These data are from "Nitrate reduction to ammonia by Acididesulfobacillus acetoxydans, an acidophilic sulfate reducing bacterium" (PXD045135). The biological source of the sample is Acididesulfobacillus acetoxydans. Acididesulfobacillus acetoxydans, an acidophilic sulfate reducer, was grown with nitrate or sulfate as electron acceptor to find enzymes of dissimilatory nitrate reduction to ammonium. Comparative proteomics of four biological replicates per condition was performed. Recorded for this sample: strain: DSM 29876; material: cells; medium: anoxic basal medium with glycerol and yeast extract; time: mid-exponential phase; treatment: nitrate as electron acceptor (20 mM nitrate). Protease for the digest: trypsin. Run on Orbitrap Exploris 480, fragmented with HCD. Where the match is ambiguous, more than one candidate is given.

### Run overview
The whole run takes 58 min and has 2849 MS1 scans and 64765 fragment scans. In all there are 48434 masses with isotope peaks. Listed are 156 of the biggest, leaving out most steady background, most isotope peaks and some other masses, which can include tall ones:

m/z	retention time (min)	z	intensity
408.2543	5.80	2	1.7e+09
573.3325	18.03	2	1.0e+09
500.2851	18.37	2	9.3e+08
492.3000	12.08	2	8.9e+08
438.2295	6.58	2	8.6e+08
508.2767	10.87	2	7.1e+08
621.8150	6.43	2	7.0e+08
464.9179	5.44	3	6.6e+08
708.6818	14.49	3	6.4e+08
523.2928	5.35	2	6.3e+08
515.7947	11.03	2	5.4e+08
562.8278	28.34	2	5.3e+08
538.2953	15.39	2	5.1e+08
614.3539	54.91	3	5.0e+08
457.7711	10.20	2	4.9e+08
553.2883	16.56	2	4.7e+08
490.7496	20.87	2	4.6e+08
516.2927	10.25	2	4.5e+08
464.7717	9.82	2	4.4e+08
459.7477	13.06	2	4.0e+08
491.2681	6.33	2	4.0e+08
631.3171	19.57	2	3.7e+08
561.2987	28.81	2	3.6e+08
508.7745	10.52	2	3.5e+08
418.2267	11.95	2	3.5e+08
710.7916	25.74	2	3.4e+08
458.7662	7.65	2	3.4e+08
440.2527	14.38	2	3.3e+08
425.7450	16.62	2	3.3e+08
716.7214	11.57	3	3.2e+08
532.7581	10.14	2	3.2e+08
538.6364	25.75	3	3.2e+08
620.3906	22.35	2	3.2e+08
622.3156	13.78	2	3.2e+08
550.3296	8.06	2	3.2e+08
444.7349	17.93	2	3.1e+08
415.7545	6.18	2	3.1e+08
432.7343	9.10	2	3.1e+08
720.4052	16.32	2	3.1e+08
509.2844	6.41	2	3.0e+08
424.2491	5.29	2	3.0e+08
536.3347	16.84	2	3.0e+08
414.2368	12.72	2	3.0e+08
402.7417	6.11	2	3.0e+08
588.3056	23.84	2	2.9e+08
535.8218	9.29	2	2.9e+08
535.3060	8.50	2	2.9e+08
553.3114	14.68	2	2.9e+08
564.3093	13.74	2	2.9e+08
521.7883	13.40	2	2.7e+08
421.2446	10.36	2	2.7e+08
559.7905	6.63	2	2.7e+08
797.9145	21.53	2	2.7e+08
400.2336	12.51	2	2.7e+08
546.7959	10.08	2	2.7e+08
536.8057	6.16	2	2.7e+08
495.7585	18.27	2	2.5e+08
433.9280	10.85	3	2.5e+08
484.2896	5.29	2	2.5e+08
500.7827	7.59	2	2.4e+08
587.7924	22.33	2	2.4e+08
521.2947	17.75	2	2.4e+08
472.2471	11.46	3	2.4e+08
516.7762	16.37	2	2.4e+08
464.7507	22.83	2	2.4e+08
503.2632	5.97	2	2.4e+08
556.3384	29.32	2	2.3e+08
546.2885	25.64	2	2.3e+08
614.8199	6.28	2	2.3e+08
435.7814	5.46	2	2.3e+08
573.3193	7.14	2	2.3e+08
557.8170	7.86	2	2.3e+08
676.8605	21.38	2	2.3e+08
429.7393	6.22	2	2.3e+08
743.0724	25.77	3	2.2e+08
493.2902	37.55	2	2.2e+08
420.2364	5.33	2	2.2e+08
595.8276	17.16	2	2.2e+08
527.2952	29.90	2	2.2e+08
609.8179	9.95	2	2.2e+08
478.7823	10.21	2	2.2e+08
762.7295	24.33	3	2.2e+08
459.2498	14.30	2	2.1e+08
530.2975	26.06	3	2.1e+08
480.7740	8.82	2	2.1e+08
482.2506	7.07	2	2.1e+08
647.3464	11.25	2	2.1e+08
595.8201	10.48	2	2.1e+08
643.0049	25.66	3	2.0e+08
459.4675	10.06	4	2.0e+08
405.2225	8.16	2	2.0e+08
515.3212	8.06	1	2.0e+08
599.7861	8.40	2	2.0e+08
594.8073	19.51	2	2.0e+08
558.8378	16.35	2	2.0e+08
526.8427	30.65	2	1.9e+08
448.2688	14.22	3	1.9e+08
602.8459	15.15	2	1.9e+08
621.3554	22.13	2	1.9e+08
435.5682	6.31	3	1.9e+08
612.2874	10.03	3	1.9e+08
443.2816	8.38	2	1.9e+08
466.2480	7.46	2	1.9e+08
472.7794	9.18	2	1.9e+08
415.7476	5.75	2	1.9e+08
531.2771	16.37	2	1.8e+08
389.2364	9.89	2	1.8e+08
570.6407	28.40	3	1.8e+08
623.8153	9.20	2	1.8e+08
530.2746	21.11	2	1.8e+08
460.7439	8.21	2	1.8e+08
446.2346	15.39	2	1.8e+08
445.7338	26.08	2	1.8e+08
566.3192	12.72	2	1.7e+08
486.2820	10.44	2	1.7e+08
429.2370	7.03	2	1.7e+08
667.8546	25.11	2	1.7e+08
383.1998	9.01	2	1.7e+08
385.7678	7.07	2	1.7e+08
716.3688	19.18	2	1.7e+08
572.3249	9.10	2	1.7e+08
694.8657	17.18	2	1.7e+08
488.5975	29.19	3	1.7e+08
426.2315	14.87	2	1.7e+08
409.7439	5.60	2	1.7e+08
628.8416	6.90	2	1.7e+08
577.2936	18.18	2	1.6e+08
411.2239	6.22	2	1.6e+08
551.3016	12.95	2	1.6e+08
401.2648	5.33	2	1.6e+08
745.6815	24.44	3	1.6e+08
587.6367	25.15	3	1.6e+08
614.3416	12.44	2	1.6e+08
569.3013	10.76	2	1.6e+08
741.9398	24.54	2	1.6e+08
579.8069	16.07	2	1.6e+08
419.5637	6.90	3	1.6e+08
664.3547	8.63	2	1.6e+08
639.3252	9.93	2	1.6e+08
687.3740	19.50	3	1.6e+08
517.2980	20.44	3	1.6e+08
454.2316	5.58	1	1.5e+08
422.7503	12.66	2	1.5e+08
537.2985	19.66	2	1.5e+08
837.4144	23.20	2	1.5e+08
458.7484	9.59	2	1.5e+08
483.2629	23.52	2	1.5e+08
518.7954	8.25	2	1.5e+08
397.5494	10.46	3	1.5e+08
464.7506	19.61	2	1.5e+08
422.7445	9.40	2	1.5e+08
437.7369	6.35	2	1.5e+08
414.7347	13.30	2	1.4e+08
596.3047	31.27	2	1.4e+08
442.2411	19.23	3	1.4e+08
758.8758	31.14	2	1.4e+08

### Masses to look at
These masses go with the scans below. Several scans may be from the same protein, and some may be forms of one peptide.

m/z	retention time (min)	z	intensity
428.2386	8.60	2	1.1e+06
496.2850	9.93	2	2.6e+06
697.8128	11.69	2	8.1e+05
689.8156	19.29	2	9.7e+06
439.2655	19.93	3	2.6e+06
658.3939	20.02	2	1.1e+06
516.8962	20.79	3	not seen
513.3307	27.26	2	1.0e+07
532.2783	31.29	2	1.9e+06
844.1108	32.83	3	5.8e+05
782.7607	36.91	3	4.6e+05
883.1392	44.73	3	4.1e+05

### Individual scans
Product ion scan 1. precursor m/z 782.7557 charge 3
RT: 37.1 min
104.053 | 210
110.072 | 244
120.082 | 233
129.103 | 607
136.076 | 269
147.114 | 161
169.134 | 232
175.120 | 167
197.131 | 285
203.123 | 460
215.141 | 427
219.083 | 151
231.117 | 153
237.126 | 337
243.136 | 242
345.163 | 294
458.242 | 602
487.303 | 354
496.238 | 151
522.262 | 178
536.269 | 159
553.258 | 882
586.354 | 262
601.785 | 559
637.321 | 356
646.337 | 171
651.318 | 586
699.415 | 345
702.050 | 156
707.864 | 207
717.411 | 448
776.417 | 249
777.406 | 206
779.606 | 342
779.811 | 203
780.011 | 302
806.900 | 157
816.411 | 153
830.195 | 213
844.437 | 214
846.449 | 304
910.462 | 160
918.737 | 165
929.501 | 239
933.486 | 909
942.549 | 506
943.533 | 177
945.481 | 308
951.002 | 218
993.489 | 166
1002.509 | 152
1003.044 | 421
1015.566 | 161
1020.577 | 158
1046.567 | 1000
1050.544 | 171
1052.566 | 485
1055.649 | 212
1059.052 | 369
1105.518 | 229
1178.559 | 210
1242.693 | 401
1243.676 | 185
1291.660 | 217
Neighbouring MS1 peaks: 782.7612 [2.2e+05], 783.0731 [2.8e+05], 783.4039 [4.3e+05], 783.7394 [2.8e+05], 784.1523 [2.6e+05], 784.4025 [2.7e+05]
Proposed peptides:
  EIVFDSMREAIISGVLKPGER | fairly confident, 90%
Protein: FCD domain protein (DEACI_0522, A0A8S0W1U0)
Annotated peaks:
104.053,immonium M
120.082,immonium F
175.120,y1
215.141,a2
243.136,b2
458.242,y4
637.321,b11-H2O++
646.337,b11++
699.415,y6
702.050,y19+++
929.501,y17++
942.549,y9
1003.044,y18++
1052.566,y19++
1055.649,y10
1178.559,b10
1291.660,b11
Probable co-eluting peptide: MVNIAMHGHNPVLSEMVVAAAR, charge 3, m/z 783.07; its peaks: b2 231.117, b3 345.163, y5 487.303, y7 717.411, y9 933.486, b10 1105.518, y12 1242.693

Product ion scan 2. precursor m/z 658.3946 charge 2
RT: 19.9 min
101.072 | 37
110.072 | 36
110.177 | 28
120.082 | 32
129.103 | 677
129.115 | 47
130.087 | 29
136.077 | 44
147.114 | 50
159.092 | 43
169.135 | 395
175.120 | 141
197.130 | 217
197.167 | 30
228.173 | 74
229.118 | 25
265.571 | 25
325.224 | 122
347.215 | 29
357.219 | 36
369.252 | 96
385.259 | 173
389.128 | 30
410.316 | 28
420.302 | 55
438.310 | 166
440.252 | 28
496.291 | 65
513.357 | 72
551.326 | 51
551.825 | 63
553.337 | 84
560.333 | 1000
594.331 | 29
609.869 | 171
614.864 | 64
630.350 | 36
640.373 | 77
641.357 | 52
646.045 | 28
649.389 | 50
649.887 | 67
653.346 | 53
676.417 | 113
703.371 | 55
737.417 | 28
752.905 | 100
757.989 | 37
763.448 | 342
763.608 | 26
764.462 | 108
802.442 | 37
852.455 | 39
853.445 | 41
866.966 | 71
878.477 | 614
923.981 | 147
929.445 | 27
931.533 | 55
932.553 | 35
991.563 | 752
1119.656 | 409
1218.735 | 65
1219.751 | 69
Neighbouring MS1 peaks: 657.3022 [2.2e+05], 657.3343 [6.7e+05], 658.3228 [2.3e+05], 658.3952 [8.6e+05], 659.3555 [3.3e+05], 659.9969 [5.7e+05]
Proposed peptides:
  PVKLDSYKPLR | confident, 99%
Protein: FCD domain protein (DEACI_0522, A0A8S0W1U0)
Annotated peaks:
129.115,immonium R
136.077,immonium Y
169.135,a2
175.120,y1
197.130,b2
228.173,internal-VK
229.118,internal-LD
325.224,b3
385.259,y3
410.316,a4
420.302,b4-H2O
438.310,b4
496.291,y8++
513.357,y4
551.326,y9-H2O++
551.825,y9-NH3++
553.337,b5
560.333,y9++
609.869,y10++
640.373,b6
649.389,precursor-H2O++
649.887,precursor-NH3++
676.417,y5
763.448,y6
878.477,y7
931.533,b8
991.563,y8
1119.656,y9
1218.735,y10

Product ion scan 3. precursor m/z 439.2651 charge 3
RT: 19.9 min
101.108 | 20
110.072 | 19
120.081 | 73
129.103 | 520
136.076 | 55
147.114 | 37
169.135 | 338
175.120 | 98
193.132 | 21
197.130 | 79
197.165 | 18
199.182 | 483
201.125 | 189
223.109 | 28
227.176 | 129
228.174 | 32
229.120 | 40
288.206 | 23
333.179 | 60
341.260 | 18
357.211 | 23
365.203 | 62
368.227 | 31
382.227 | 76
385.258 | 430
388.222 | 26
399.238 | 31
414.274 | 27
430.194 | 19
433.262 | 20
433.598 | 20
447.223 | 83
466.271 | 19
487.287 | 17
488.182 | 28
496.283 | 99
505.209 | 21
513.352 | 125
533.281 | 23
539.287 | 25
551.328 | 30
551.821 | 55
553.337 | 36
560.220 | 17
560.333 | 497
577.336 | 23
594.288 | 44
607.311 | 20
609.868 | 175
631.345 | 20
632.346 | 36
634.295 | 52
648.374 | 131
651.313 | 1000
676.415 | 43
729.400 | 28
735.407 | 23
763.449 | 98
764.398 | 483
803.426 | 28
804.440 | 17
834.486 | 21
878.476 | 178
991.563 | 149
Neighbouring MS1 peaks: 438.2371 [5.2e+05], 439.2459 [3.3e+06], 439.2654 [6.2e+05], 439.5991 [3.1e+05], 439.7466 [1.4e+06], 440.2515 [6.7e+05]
Same neutral mass as scan 2, in a different charge state and at about the same time. Shared peaks include that scan's y4, y5, y6, y7, y8, y8++, y9++ and y10++.
Proposed peptides:
  PVKLDSYKPLR | confident, 99%
Protein: FCD domain protein (DEACI_0522, A0A8S0W1U0)
Annotated peaks:
101.108,immonium K
136.076,immonium Y
169.135,a2
175.120,y1
193.132,y3++
197.130,b2
201.125,internal-LD-CO
228.174,internal-VK
229.120,internal-LD
288.206,y2
368.227,y3-NH3
382.227,y6++
385.258,y3
433.262,precursor-H2O+++
433.598,precursor-H2O+++ iso1
466.271,b8++
496.283,y8++
513.352,y4
551.328,y9-H2O++
551.821,y9-NH3++
553.337,b5
560.333,y9++
609.868,y10++
676.415,y5
763.449,y6
803.426,b7
878.476,y7
991.563,y8

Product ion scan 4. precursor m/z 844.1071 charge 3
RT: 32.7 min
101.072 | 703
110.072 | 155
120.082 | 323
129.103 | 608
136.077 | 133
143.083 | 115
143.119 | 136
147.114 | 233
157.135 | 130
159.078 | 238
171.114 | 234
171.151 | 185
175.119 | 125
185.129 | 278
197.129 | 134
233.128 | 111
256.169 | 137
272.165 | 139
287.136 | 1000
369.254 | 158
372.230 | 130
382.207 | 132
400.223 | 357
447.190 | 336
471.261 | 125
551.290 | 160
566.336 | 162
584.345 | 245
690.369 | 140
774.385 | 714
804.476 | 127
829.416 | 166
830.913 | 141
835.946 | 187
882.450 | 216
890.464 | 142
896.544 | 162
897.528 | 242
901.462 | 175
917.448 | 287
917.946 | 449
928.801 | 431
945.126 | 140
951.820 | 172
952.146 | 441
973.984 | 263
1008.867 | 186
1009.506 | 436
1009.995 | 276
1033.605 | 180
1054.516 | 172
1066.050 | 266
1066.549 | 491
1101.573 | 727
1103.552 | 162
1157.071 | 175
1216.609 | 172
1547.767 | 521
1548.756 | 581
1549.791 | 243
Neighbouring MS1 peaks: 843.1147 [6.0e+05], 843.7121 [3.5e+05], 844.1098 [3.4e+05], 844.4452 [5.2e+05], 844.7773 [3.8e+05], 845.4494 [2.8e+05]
Proposed peptides:
  TGQILALASQPSFDPNSLDKNWK | confident, 99%
Protein: Penicillin binding protein transpeptidase domain (DEACI_0086, A0A8S0WKL6)
Annotated peaks:
101.072,immonium Q
120.082,immonium F
129.103,y1-H2O
147.114,y1
157.135,internal-LA-CO
159.078,b2
185.129,internal-LA
256.169,internal-ALA
287.136,b3
369.254,internal-LALA
382.207,b4-H2O
400.223,b4
447.190,internal-PSFD
471.261,internal-LDKN
551.290,y9++
566.336,b6-H2O
584.345,b6
690.369,y5
774.385,y13++
829.416,y14-H2O++
890.464,y7
917.448,y16++
917.946,y16++ iso1
973.984,y17++
1009.506,y18++
1066.050,y19++
1066.549,y19++ iso1
1101.573,y9
1216.609,y10
1547.767,y13

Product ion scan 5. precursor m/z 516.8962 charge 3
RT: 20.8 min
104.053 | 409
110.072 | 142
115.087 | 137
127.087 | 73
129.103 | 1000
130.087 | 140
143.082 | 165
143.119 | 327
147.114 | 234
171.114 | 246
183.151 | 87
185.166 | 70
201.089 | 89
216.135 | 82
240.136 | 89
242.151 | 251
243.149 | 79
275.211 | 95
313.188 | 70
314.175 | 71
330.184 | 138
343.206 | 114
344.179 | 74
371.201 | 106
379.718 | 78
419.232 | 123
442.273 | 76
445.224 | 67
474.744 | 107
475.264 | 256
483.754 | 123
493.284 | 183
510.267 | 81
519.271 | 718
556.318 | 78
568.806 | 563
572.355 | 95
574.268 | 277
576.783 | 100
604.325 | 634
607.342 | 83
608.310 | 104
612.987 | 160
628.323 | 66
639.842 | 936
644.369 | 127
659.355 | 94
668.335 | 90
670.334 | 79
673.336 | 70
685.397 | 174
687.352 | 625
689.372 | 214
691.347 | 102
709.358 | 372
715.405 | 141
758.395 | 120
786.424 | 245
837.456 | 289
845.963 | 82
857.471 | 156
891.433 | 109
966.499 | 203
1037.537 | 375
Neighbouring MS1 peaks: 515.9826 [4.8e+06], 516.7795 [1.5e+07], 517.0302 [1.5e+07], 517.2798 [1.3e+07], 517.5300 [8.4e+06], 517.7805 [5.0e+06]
Proposed peptides: unidentified
A peptide near this m/z would explain some peaks: MNKAELVAAVAEKTDMSKK, charge 4, m/z 516.78; its peaks: y1 147.114, b4 445.224, y4 493.284, b5 574.268, y5 608.310, b6 687.352, y6 709.358, y8 966.499

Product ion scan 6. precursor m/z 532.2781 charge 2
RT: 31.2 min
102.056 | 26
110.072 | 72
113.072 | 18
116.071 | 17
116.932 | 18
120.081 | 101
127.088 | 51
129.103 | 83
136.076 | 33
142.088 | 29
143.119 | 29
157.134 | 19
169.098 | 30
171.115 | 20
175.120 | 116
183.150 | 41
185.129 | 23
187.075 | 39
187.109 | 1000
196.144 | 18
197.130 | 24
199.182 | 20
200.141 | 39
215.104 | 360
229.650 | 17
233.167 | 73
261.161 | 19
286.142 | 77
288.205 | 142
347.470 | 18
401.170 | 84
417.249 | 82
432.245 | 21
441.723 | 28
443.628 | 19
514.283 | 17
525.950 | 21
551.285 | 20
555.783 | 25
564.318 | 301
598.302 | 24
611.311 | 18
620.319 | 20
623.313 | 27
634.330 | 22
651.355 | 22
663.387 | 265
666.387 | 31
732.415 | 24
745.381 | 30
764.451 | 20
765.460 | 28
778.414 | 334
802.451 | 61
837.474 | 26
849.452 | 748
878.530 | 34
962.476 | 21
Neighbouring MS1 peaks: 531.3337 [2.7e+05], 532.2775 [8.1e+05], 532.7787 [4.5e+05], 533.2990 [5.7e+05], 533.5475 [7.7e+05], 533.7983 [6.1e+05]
Proposed peptides:
  DVADVFEIR | confident, 99%
Protein: FCD domain protein (DEACI_0522, A0A8S0W1U0)
Annotated peaks:
102.056,immonium E
120.081,immonium F
143.119,internal-VA-CO
171.115,internal-VA
175.120,y1
187.109,a2
215.104,b2
286.142,b3
288.205,y2
401.170,b4
417.249,y3
564.318,y4
663.387,y5
778.414,y6
849.452,y7

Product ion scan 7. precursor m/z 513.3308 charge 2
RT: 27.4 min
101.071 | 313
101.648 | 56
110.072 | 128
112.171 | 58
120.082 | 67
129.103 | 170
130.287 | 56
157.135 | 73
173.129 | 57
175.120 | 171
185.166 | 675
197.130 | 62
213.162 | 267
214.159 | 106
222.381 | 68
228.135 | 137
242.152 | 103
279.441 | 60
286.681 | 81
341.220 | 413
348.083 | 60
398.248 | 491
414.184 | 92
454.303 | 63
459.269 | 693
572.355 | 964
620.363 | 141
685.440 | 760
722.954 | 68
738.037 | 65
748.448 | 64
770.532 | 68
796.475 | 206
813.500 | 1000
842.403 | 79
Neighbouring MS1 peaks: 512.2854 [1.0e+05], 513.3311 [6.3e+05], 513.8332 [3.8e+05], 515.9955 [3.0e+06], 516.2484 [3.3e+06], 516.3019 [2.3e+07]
Proposed peptides:
  LVQILGNLR | confident, 99%
Protein: FCD domain protein (DEACI_0522, A0A8S0W1U0)
Annotated peaks:
101.071,immonium Q
175.120,y1
185.166,a2
213.162,b2
228.135,internal-VQ
242.152,internal-QI
286.681,y5++
341.220,b3
454.303,b4
459.269,y4
572.355,y5
685.440,y6
796.475,y7-NH3
813.500,y7

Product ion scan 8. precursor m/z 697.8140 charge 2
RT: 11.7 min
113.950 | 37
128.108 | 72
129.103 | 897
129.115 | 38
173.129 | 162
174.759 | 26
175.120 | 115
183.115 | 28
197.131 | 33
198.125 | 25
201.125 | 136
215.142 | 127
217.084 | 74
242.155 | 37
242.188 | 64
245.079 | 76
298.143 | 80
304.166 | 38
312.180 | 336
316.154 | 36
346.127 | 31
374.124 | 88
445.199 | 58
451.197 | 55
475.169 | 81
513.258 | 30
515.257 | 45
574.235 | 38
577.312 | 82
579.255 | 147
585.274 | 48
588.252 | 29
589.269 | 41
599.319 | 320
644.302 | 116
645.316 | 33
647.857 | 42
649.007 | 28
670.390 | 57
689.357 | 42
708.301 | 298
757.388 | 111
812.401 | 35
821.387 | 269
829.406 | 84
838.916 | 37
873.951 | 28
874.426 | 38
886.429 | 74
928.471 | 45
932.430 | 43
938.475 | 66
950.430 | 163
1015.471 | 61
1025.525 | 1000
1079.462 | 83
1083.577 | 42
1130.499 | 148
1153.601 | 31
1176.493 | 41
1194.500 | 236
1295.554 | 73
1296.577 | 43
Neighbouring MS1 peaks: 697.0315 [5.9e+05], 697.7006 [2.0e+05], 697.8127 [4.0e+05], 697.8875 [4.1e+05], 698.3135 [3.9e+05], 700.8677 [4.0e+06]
Proposed peptides:
  VTDEELEQM[Oxidation]ER | confident, 99%
Protein: FCD domain protein (DEACI_0522, A0A8S0W1U0)
Annotated peaks:
129.115,immonium R
173.129,a2
175.120,y1
183.115,b2-H2O
201.125,b2
298.143,b3-H2O
304.166,y2
316.154,b3
346.127,internal-TDE
374.124,internal-DEE
445.199,b4
451.197,y3
475.169,internal-TDEE
515.257,y4-CH4SO
574.235,b5
579.255,y4
644.302,y5-CH4SO
708.301,y5
757.388,y6-CH4SO
821.387,y6
886.429,y7-CH4SO
932.430,y7-H2O
950.430,y7
1015.471,y8-CH4SO
1079.462,y8
1130.499,y9-CH4SO
1176.493,y9-H2O
1194.500,y9
1295.554,y10
Probable co-eluting peptide: AGIKPVMITGDHR, charge 2, m/z 697.89; its peaks: y2 312.180, y5 585.274, y7 829.406, y8 928.471, y9 1025.525

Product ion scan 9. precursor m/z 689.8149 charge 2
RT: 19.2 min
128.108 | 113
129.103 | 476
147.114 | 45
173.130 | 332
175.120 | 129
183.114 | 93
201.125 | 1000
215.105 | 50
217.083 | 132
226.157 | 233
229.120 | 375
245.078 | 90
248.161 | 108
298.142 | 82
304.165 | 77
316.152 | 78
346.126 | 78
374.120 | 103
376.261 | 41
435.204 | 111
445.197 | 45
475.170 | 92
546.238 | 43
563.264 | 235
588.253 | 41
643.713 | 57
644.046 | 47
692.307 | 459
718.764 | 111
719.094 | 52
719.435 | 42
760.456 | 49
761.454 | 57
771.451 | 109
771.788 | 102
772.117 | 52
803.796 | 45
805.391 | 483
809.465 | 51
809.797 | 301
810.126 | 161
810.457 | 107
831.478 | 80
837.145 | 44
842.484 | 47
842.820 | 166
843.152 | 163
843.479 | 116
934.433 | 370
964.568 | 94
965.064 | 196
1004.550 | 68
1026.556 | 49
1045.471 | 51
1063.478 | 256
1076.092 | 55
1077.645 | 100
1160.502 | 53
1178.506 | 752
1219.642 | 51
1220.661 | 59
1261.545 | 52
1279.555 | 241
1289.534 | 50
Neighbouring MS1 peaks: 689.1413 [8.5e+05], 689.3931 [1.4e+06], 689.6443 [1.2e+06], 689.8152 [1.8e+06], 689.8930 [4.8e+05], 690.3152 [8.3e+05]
Relative to scan 8, the neutral mass is about 16.00 Da lighter. Recurring here: scan 8's b2, b3, b4, y1 and y2. Shifted by that mass: scan 8's y3 to 435.204, y4 to 563.264, y5 to 692.307, y6 to 805.391, y7 to 934.433.
Proposed peptides:
  VTDEELEQMER | confident, 99%
Protein: FCD domain protein (DEACI_0522, A0A8S0W1U0)
Annotated peaks:
173.130,a2
175.120,y1
183.114,b2-H2O
201.125,b2
217.083,internal-TD
245.078,internal-DE
298.142,b3-H2O
304.165,y2
316.152,b3
346.126,internal-TDE
374.120,internal-DEE
435.204,y3
445.197,b4
475.170,internal-TDEE
546.238,y4-NH3
563.264,y4
692.307,y5
805.391,y6
934.433,y7
1045.471,y8-H2O
1063.478,y8
1160.502,y9-H2O
1178.506,y9
1261.545,y10-H2O
1279.555,y10

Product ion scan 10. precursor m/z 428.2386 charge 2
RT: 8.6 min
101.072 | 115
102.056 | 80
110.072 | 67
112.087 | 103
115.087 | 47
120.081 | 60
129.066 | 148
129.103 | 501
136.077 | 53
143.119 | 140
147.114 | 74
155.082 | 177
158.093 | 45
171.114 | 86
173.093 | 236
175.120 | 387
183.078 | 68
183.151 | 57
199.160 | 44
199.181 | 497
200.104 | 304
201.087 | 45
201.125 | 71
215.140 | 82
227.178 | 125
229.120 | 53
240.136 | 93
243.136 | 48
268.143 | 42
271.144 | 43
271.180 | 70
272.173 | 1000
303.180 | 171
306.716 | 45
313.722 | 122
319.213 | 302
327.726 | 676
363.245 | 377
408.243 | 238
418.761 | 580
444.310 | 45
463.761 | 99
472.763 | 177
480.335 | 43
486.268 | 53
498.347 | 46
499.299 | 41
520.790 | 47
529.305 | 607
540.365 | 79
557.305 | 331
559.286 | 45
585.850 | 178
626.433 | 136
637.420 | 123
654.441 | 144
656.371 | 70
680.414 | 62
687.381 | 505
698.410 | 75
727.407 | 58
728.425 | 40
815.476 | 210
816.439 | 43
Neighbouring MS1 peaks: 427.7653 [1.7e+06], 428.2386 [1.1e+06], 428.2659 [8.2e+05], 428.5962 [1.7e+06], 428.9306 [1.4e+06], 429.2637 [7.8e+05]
Proposed peptides:
  GAAVAVDPR | confident, 99%
Protein: Penicillin binding protein transpeptidase domain (DEACI_0086, A0A8S0WKL6)
Annotated peaks:
101.072,a2
112.087,immonium R-NH3
129.066,b2
158.093,y1-NH3
175.120,y1
200.104,b3
272.173,y2
486.268,y4
557.305,y5
656.371,y6
727.407,y7

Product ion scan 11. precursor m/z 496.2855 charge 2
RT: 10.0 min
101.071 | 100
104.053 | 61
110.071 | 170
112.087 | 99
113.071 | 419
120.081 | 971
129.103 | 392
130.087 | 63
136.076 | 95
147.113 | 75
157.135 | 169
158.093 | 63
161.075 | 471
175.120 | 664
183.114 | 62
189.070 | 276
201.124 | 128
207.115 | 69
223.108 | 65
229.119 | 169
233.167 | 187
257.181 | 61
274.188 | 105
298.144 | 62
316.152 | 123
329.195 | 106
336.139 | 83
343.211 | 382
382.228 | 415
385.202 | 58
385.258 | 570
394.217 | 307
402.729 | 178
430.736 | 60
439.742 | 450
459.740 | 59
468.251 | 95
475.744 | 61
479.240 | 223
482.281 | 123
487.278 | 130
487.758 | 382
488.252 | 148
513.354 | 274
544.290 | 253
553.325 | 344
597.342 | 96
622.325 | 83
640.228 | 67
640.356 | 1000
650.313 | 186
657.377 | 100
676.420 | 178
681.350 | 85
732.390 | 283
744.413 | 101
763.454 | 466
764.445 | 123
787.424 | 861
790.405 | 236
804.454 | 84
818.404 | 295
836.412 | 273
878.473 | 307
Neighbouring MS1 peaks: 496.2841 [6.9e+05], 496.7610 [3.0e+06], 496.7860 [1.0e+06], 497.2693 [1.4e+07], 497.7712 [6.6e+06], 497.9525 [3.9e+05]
Compared with scan 3, the neutral mass is about 324.22 Da lighter. Shared peaks include that scan's y1, y3, y4, y5, y6, y6++ and y7. Shifted by that mass: that scan's b5 to 229.119 (b2 here).
Proposed peptides:
  LDSYKPLR | confident, 99%
Protein: FCD domain protein (DEACI_0522, A0A8S0W1U0)
Annotated peaks:
112.087,immonium R-NH3
136.076,immonium Y
158.093,y1-NH3
175.120,y1
201.124,a2
229.119,b2
257.181,y4++
298.144,b3-H2O
316.152,b3
382.228,y6++
385.258,y3
430.736,y7-H2O++
439.742,y7++
487.278,precursor-H2O++
513.354,y4
676.420,y5
763.454,y6
878.473,y7

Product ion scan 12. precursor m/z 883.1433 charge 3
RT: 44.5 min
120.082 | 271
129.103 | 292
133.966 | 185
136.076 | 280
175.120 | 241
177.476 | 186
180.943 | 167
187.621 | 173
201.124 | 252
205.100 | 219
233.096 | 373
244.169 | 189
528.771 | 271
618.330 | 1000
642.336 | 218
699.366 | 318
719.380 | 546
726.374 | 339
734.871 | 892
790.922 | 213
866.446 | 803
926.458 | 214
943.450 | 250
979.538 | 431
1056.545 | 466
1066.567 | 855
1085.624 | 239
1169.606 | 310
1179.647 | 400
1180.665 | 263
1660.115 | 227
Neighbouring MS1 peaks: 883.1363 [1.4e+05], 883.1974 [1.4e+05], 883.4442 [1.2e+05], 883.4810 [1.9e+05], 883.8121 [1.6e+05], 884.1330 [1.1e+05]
Proposed peptides:
  EISRPGSTDLLNNALSLFTPGSVMK | fairly confident, 90%
Protein: Penicillin binding protein transpeptidase domain (DEACI_0086, A0A8S0WKL6)
Annotated peaks:
120.082,immonium F
129.103,y1-H2O
201.124,internal-IS
528.771,b10++
618.330,y6
642.336,b12++
699.366,b13++
719.380,y7
734.871,b14++
866.446,y8
943.450,b9
979.538,y9
1056.545,b10
1066.567,y10
1169.606,b11
1179.647,y11

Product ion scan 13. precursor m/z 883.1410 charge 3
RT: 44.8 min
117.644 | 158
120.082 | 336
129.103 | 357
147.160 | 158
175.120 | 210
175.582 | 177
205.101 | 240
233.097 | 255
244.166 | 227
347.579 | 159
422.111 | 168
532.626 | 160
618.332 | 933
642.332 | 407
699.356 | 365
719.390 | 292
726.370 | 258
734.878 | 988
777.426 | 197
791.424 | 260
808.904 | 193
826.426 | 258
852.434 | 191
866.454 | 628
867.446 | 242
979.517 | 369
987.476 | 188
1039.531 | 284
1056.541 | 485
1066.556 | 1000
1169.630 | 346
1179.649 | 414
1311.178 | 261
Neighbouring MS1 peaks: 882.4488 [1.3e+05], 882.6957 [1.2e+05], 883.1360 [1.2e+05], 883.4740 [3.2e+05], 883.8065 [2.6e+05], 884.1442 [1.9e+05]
Same precursor as scan 12 and at about the same time. Shared peaks include that scan's b13++, b14++, y6, y7, y8, y9, y10 and y11.
Proposed peptides:
  EISRPGSTDLLNNALSLFTPGSVMK | fairly confident, 90%
Protein: Penicillin binding protein transpeptidase domain (DEACI_0086, A0A8S0WKL6)
Annotated peaks:
120.082,immonium F
129.103,y1-H2O
618.332,y6
642.332,b12++
699.356,b13++
719.390,y7
726.370,b14-NH3++
734.878,b14++
791.424,b15++
826.426,b16-NH3++
866.454,y8
979.517,y9
1039.531,b10-NH3
1056.541,b10
1066.556,y10
1169.630,b11
1179.649,y11

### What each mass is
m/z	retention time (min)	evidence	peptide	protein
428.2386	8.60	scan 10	GAAVAVDPR	Penicillin binding protein transpeptidase domain (A0A8S0WKL6)
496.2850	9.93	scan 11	LDSYKPLR	FCD domain protein (A0A8S0W1U0)
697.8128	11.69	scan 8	VTDEELEQM[Oxidation]ER	FCD domain protein (A0A8S0W1U0)
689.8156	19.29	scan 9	VTDEELEQMER	FCD domain protein (A0A8S0W1U0)
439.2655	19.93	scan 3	PVKLDSYKPLR	FCD domain protein (A0A8S0W1U0)
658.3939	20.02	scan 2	PVKLDSYKPLR	FCD domain protein (A0A8S0W1U0)
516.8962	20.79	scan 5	unknown	-
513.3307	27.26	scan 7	LVQILGNLR	FCD domain protein (A0A8S0W1U0)
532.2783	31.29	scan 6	DVADVFEIR	FCD domain protein (A0A8S0W1U0)
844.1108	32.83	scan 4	TGQILALASQPSFDPNSLDKNWK	Penicillin binding protein transpeptidase domain (A0A8S0WKL6)
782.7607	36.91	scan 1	EIVFDSMREAIISGVLKPGER	FCD domain protein (A0A8S0W1U0)
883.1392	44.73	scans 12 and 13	EISRPGSTDLLNNALSLFTPGSVMK	Penicillin binding protein transpeptidase domain (A0A8S0WKL6)

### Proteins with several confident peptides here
- Scans 1, 2, 3, 6, 7, 8, 9 and 11: 6 peptides of FCD domain protein (DEACI_0522, A0A8S0W1U0). These scans cover residues 7-38, 85-93, 108-118 and 153-161 of its 229 residues.
- Scans 4, 10, 12 and 13: 3 peptides of Penicillin binding protein transpeptidase domain (DEACI_0086, A0A8S0WKL6). These scans cover residues 144-200 of its 459 residues.